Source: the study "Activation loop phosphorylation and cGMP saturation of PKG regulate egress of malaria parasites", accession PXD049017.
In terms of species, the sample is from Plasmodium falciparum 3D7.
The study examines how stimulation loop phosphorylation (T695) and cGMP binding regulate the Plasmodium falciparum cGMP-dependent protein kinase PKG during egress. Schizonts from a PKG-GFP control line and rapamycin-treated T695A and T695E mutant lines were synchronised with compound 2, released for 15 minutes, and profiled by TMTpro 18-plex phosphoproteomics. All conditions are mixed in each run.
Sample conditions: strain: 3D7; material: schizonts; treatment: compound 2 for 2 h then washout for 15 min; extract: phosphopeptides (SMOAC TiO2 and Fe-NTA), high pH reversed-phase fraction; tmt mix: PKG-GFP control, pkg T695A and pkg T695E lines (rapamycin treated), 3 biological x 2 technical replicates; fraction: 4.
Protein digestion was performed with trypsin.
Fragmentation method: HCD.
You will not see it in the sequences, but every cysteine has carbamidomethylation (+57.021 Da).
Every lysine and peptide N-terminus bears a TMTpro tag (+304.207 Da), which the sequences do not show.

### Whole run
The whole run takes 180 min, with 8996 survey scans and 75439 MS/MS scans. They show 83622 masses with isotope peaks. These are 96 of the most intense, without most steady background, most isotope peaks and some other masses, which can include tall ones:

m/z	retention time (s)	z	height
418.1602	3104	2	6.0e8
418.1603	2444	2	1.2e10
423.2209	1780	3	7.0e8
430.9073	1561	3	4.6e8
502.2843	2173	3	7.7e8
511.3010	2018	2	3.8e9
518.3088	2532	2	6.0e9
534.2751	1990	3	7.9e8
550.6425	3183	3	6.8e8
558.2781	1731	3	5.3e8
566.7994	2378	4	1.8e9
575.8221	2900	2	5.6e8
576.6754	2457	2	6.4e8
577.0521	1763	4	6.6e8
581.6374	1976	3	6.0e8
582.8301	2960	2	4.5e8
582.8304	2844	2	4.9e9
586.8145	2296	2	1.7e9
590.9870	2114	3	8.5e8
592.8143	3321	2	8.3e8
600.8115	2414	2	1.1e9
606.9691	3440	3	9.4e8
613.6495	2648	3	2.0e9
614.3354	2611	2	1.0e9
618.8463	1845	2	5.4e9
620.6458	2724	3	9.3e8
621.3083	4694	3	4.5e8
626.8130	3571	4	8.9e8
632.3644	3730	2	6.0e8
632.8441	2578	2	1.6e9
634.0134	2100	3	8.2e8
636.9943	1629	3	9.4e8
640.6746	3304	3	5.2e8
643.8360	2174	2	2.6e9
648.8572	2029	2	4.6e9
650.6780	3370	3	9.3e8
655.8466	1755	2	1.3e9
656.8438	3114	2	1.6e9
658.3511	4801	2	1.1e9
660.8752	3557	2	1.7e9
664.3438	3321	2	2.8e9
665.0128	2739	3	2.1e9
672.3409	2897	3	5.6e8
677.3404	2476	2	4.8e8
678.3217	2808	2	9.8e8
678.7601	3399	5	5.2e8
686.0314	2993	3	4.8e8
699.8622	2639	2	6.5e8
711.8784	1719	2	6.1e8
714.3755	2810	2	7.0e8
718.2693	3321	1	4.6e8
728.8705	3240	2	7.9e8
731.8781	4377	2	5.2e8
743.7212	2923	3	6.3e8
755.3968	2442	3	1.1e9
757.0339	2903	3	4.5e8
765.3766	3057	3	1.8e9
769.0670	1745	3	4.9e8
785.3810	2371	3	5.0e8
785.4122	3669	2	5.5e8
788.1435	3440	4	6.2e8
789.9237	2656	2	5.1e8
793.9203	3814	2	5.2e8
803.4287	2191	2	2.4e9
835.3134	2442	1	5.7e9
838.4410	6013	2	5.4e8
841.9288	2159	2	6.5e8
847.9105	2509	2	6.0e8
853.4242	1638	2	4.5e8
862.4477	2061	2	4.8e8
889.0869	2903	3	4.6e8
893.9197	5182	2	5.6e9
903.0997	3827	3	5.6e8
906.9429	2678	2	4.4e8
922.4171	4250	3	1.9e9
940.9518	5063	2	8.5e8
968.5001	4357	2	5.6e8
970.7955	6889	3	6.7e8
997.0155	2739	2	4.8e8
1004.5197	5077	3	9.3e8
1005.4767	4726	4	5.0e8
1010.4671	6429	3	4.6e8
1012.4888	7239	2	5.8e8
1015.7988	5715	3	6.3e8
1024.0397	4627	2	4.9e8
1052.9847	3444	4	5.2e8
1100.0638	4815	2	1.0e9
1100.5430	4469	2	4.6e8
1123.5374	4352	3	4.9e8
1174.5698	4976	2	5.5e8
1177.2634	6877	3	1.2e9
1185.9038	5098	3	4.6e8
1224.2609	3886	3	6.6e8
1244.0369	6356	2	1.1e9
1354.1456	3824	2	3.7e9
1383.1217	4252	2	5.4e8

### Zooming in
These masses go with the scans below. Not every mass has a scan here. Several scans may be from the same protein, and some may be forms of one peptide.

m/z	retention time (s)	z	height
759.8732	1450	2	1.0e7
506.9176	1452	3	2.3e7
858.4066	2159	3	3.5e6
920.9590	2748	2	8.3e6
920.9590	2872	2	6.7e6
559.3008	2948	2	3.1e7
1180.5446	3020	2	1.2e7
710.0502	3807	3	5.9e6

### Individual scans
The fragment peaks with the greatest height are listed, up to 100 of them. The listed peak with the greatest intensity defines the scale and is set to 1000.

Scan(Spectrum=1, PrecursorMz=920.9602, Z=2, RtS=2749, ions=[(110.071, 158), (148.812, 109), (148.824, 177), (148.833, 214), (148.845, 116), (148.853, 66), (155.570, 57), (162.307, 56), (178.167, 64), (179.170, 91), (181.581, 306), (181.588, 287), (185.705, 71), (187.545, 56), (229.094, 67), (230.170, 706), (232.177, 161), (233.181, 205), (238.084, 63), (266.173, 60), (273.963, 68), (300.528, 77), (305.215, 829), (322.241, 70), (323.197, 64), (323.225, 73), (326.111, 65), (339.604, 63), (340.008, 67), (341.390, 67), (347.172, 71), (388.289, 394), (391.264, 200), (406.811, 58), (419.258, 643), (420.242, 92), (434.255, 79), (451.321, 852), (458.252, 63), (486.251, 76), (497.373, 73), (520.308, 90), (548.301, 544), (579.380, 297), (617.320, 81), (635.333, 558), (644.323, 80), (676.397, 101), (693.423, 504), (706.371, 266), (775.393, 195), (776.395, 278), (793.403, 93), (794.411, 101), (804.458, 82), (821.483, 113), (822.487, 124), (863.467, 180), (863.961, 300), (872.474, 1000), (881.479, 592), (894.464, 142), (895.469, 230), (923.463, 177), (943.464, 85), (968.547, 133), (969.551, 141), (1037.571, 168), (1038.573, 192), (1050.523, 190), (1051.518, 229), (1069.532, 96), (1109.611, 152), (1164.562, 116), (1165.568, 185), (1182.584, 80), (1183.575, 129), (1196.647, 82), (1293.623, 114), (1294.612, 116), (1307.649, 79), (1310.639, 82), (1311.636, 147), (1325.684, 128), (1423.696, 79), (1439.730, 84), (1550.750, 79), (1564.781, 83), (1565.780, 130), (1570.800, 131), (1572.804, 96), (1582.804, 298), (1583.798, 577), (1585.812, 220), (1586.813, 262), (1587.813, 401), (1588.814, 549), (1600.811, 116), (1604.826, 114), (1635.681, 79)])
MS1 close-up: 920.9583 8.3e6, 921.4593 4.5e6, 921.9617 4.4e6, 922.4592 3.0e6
Ions assigned: y(1) = 451.321, y(2) = 579.380, y(3) = 693.423, y(4) = 821.483, y(5) = 968.547, y(8) = 1293.623, b(1) = 419.258, b(2) = 548.301, b(3) = 635.333, b(4) = 706.371, y(3)-NH3 = 676.397, y(4)-NH3 = 804.458, y(6)-H3PO4 = 1037.571, b(3)-H2O = 617.320, b(5)-H3PO4 = 775.393, b(7)-H3PO4 = 1050.523, b(8)-H3PO4 = 1164.562, a(1) = 391.264, a(2) = 520.308, cleaved tag = 305.215, y(5) isotope = 969.551, y(6)-H3PO4 isotope = 1038.573, b(7)-H3PO4 isotope = 1051.518
Candidate: NESAS(ph)FQNQK
Match probability: 99%

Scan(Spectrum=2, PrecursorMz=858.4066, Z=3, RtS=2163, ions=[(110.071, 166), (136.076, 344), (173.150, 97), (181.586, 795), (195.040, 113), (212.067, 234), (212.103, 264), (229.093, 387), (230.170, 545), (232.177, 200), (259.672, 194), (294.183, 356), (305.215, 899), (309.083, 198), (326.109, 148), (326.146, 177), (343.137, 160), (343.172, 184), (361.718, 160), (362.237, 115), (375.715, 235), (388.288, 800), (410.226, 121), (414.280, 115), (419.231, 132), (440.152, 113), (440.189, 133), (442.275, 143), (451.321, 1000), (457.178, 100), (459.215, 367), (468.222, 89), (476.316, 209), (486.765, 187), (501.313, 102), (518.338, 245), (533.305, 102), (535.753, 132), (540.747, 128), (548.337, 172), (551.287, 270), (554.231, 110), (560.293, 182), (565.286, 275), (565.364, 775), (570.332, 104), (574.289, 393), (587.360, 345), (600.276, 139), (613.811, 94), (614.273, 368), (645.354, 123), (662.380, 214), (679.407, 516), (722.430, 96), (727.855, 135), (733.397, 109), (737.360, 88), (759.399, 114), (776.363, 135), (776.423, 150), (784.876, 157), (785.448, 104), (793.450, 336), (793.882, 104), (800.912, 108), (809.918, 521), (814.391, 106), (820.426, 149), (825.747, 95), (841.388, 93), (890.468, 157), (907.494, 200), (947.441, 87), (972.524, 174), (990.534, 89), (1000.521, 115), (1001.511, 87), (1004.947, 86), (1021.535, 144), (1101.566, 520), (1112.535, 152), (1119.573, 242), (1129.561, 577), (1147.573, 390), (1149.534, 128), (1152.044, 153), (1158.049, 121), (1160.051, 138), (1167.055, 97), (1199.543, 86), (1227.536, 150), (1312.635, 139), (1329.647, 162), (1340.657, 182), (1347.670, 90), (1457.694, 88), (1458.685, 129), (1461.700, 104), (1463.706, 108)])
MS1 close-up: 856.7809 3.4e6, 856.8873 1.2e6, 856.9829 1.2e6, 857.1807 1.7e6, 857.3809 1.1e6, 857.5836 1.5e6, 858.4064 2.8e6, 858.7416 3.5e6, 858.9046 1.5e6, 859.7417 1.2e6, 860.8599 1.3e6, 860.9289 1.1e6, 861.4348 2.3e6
Ions assigned: y(1) = 451.321, y(2) = 565.364, y(3) = 679.407, y(4) = 793.450, y(5) = 907.494, y(6) = 1021.535, b(1) = 362.237, b(2) = 518.338, b(2) 2+ = 259.672, b(3) 2+ = 343.172, b(5) 2+ = 468.222, b(7) = 1227.536, b(7) 2+ = 614.273, y(2)-NH3 = 548.337, y(3)-NH3 = 662.380, y(4)-NH3 = 776.423, y(5)-NH3 = 890.468, y(9)-NH3 = 1329.647, y(10)-NH3 = 1458.685, b(2)-NH3 = 501.313, b(3)-H3PO4 = 587.360, b(3)-H3PO4 2+ = 294.183, b(4)-H3PO4 2+ = 375.715, b(5)-H3PO4 2+ = 419.231, b(5)-H2O 2+ = 459.215, b(6)-H3PO4 = 1000.521, b(6)-H2O 2+ = 540.747, b(7)-H3PO4 = 1129.561, b(7)-H3PO4 2+ = 565.286, b(8)-H3PO4 2+ = 613.811, b(9)-H3PO4 = 1340.657, b(10)-H3PO4 2+ = 727.855, b(11)-H3PO4 2+ = 784.876, a(7) = 1199.543, precursor-H3PO4 3+ = 825.747, PN internal = 212.103, NN internal = 229.093, PNN internal = 326.146, NNN internal = 343.137, PNNN internal = 440.189, NNNN internal = 457.178, PNNNN internal = 554.231, immonium Y = 136.076, cleaved tag = 305.215
Candidate: GRS(ph)YSYEPNNNNNNNK
Match probability: 99%

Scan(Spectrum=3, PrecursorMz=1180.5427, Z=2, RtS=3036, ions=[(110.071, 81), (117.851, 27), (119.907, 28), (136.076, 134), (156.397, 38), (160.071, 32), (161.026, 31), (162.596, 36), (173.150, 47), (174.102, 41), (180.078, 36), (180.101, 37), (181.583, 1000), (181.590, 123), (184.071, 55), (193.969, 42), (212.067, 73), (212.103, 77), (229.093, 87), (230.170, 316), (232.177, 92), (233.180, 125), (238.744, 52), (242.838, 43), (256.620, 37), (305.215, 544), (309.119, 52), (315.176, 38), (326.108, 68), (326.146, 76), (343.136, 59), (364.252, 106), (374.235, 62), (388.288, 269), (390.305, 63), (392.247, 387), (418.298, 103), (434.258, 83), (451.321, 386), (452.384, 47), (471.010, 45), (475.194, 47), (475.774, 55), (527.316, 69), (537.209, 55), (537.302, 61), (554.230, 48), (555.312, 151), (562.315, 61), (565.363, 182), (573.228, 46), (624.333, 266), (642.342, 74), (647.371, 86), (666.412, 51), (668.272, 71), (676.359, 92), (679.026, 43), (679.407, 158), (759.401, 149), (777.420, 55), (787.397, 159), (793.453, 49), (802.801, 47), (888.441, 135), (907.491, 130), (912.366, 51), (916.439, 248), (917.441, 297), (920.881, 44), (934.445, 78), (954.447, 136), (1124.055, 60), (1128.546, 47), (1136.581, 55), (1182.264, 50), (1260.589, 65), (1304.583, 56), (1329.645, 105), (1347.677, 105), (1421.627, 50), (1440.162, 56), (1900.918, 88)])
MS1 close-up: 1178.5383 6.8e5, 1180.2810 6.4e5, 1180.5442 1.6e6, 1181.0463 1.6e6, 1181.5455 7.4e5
Against scan 2, this peptide measures about 213.13 Da lighter. Shared peaks include that scan's y(1), y(2), y(3), y(4) and y(5).
Ions assigned: y(1) = 451.321, y(2) = 565.363, y(3) = 679.407, y(4) = 793.453, y(5) = 907.491, b(1) = 392.247, b(2) = 555.312, y(9)-NH3 = 1329.645, b(2)-H2O = 537.302, b(3)-H3PO4 = 624.333, b(4)-H3PO4 = 787.397, b(5)-H3PO4 = 916.439, a(1) = 364.252, a(2) = 527.316, PNN internal = 326.146, NNN internal = 343.136, PNNNN internal = 554.230, PNNNNN internal = 668.272, immonium Y = 136.076, cleaved tag = 305.215
Candidate: SYS(ph)YEPNNNNNNNK
Match probability: 98%

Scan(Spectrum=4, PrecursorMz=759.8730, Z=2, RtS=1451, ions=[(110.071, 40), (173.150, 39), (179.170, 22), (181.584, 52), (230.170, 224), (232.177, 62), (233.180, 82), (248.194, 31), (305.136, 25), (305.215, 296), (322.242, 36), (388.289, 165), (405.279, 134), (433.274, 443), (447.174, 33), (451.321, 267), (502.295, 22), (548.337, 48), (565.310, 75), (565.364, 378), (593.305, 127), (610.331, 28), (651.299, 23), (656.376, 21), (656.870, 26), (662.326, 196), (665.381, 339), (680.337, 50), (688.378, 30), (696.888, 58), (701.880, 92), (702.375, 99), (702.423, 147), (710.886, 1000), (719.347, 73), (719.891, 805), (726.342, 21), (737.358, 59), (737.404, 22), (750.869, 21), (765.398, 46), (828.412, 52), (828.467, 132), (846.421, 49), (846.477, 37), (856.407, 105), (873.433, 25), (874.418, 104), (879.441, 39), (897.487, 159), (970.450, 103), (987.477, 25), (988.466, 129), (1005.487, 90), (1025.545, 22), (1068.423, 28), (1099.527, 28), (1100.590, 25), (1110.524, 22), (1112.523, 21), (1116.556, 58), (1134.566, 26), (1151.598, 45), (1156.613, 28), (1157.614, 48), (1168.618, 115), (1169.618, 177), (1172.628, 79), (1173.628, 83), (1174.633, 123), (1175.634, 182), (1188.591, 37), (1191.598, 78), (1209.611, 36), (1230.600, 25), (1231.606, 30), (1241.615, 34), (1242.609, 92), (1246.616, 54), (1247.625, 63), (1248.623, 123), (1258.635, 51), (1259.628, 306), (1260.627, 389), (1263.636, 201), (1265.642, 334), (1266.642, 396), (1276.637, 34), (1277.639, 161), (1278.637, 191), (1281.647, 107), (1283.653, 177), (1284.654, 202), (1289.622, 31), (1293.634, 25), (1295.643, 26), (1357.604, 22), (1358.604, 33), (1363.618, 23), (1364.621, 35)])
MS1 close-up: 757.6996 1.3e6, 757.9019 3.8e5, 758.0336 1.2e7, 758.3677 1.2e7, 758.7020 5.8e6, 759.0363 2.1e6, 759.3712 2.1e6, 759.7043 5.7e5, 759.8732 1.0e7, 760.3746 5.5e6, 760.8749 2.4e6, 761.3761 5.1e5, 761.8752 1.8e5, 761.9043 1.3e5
Ions assigned: y(1) = 451.321, y(2) = 565.364, y(3) = 702.423, b(1) = 433.274, b(2) = 593.305, b(6) = 1068.423, y(2)-NH3 = 548.337, y(5)-H3PO4 = 828.467, b(3)-H3PO4 = 662.326, b(4)-H3PO4 = 719.347, b(5)-H3PO4 = 856.407, b(6)-H3PO4 = 970.450, a(1) = 405.279, a(2) = 565.310, precursor-H3PO4 2+ = 710.886, precursor-H2O 2+ = 750.869, immonium H = 110.071, cleaved tag = 305.215
Candidate: QCS(ph)GHNK
Match probability: 99%

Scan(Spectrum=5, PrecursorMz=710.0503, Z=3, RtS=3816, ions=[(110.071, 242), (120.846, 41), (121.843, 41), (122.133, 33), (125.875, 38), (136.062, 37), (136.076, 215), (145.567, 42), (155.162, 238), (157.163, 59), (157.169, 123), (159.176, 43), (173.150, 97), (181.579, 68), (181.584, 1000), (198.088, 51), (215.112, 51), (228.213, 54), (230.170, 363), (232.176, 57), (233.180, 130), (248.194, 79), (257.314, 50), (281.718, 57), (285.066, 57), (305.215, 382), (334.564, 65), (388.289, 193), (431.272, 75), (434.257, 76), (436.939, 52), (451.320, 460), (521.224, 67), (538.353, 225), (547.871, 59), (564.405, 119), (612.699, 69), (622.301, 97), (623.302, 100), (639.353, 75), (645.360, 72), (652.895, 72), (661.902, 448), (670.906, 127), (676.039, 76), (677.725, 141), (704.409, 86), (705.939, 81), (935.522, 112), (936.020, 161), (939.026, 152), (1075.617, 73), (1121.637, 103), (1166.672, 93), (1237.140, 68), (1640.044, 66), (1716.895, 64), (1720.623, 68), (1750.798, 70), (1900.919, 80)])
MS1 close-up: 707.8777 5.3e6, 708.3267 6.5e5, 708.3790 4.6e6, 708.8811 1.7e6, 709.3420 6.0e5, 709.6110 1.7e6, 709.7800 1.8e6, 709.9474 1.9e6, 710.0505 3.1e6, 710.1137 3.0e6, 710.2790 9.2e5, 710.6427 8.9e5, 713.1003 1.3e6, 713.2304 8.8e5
Ions assigned: no assignments
Candidate: unknown

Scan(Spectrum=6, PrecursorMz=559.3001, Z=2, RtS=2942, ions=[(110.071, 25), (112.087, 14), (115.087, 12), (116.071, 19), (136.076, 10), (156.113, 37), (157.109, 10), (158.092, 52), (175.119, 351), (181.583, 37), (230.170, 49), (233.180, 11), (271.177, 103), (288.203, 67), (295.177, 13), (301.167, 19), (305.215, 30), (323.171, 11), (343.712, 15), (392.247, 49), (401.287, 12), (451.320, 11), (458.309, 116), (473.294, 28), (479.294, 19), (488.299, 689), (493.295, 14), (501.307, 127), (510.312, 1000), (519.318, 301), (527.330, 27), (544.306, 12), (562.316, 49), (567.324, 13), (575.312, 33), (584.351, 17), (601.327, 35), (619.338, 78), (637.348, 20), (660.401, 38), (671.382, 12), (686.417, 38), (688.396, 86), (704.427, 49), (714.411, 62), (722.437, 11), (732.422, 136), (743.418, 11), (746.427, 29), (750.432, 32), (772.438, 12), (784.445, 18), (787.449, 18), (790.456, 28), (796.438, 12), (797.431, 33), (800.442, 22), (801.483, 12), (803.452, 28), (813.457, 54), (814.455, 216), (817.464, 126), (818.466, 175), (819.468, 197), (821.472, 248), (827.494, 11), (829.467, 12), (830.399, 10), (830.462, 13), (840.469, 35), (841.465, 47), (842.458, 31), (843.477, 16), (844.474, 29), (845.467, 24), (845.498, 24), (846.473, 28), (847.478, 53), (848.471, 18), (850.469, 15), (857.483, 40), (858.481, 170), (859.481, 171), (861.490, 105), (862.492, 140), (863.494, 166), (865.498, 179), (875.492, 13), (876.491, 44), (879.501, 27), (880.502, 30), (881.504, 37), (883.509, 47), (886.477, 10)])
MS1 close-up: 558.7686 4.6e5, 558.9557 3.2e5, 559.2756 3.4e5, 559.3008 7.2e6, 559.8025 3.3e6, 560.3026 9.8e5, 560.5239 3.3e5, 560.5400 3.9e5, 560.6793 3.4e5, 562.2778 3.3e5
Ions assigned: y(1) = 175.119, y(2) = 288.203, y(3) = 401.287, y(4) = 458.309, b(1) = 392.247, b(2) = 493.295, b(5) = 830.399, y(1)-H2O = 157.109, y(1)-NH3 = 158.092, y(2)-NH3 = 271.177, y(5)-H3PO4 = 527.330, b(3)-H3PO4 = 562.316, b(4)-H3PO4 = 619.338, b(5)-H3PO4 = 732.422, b(6)-H3PO4 = 845.498, precursor-H3PO4 2+ = 510.312, immonium R-NH3 = 112.087, cleaved tag = 305.215
Candidate: STS(ph)GIIR
Match probability: 98%

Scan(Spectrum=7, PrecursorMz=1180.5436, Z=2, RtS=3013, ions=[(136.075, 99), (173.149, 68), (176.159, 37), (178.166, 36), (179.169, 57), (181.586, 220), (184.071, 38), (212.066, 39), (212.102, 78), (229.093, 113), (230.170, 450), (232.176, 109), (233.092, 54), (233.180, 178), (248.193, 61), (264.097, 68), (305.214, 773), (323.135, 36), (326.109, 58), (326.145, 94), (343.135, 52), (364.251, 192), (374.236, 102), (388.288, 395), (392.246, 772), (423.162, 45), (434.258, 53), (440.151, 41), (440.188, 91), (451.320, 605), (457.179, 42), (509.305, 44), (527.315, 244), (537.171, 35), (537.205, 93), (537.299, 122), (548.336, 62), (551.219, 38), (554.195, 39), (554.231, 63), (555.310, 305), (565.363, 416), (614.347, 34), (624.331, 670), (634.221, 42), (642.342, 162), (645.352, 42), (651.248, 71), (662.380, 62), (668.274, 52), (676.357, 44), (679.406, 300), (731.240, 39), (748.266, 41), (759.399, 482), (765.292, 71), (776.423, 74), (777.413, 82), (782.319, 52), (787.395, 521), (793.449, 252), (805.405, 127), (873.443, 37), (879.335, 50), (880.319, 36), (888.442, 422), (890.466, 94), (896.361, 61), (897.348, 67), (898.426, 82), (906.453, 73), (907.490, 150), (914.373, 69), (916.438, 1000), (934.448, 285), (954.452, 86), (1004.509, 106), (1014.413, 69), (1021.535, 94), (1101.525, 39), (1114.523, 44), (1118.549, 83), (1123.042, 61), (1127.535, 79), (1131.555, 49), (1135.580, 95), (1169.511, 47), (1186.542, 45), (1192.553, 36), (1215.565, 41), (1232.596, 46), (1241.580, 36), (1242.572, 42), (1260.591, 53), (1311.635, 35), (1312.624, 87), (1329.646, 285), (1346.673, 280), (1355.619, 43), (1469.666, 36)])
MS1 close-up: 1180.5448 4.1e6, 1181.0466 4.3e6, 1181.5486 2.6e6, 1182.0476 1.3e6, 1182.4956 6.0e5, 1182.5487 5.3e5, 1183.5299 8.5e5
The same precursor as scan 3 and at about the same time. Recurring here: that scan's b(1), b(2), y(1), y(2), y(3), y(4) and y(5).
Ions assigned: y(1) = 451.320, y(2) = 565.363, y(3) = 679.406, y(4) = 793.449, y(5) = 907.490, y(6) = 1021.535, y(7) = 1135.580, y(9) = 1346.673, b(1) = 392.246, b(2) = 555.310, b(5) = 1014.413, y(2)-NH3 = 548.336, y(3)-NH3 = 662.380, y(4)-NH3 = 776.423, y(5)-NH3 = 890.466, y(6)-NH3 = 1004.509, y(7)-NH3 = 1118.549, y(8)-NH3 = 1232.596, y(9)-NH3 = 1329.646, b(2)-H2O = 537.299, b(3)-H3PO4 = 624.331, b(4)-H3PO4 = 787.395, b(5)-H3PO4 = 916.438, b(7)-H3PO4 = 1127.535, b(8)-H3PO4 = 1241.580, b(9)-H3PO4 = 1355.619, b(10)-H3PO4 = 1469.666, a(1) = 364.251, a(2) = 527.315, precursor-H3PO4 2+ = 1131.555, PN internal = 212.102, NN internal = 229.093, PNN internal = 326.145, NNN internal = 343.135, PNNN internal = 440.188, NNNN internal = 457.179, PNNNN internal = 554.231, PNNNNN internal = 668.274, immonium Y = 136.075, cleaved tag = 305.214
Candidate: SYS(ph)YEPNNNNNNNK
Match probability: 99%

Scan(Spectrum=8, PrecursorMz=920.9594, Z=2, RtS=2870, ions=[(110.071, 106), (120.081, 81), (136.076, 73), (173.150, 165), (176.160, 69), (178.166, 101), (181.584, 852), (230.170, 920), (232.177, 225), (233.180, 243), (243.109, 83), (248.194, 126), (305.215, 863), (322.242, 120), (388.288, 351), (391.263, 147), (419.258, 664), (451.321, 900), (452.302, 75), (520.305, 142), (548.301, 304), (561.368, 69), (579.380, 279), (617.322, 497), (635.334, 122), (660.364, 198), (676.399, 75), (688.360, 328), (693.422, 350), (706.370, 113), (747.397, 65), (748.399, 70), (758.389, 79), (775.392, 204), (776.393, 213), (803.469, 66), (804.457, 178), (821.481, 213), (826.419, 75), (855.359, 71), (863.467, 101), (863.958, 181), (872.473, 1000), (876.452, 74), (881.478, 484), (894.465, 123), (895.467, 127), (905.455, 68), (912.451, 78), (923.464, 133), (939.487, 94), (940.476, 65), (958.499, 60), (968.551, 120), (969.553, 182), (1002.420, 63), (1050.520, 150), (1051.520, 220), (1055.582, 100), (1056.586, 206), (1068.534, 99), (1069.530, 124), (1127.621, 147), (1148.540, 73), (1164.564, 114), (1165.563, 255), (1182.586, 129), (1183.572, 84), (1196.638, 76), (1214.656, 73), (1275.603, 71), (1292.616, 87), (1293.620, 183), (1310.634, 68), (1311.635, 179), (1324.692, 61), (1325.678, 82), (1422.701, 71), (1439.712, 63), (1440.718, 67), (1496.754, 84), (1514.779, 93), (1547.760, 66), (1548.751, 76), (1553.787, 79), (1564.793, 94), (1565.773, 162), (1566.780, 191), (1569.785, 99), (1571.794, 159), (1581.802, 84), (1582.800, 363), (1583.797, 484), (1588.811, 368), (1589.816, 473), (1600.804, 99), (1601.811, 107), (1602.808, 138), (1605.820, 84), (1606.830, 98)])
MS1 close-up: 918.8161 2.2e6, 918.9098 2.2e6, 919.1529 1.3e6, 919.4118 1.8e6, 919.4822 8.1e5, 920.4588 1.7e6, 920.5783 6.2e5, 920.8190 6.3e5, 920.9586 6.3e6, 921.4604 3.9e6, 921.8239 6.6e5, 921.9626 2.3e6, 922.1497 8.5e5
Same precursor as scan 1, but 2 min later. Shared peaks include that scan's b(3), b(4), y(1), y(2), y(3), y(4), y(5) and y(8).
Ions assigned: y(1) = 451.321, y(2) = 579.380, y(3) = 693.422, y(4) = 821.481, y(5) = 968.551, y(8) = 1293.620, b(1) = 419.258, b(2) = 548.301, b(3) = 635.334, b(4) = 706.370, y(2)-H2O = 561.368, y(3)-NH3 = 676.399, y(4)-H2O = 803.469, y(4)-NH3 = 804.457, y(8)-H2O = 1275.603, y(9)-H3PO4 = 1324.692, b(3)-H2O = 617.322, b(4)-H2O = 688.360, b(5)-H3PO4 = 775.392, b(5)-H2O = 855.359, b(6)-H2O = 1002.420, b(7)-H3PO4 = 1050.520, b(8)-H3PO4 = 1164.564, b(9)-H3PO4 = 1292.616, a(1) = 391.263, a(2) = 520.305, precursor-NH3 2+ = 912.451, immonium F = 120.081, cleaved tag = 305.215
Candidate: NESAS(ph)FQNQK
Match probability: 70%
Close rivals: NES(ph)ASFQNQK (25%)
The peaks do not settle the modification site.

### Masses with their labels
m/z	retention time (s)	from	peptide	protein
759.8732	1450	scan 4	QCS(ph)GHNK	DEAD/DEAH box helicase, putative (Q8ILK9)
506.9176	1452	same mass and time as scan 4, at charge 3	QCS(ph)GHNK	DEAD/DEAH box helicase, putative (Q8ILK9)
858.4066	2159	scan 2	GRS(ph)YSYEPNNNNNNNK	DEAD/DEAH box helicase, putative (Q8ILK9)
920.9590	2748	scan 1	NESAS(ph)FQNQK	DEAD/DEAH box helicase, putative (Q8ILK9)
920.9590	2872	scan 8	NESAS(ph)FQNQK (site uncertain)	DEAD/DEAH box helicase, putative (Q8ILK9)
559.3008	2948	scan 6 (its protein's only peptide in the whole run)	STS(ph)GIIR	Uncharacterized protein (Q8I652) (rests on one peptide)
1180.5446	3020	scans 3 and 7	SYS(ph)YEPNNNNNNNK	DEAD/DEAH box helicase, putative (Q8ILK9)
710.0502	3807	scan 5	unknown	-

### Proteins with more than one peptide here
- Scans 1, 2, 3, 4, 7 and 8: 4 peptides of DEAD/DEAH box helicase, putative (PF3D7_1425400, Q8ILK9). These scans cover residues 315-324, 374-380 and 387-402 of its 1236 residues.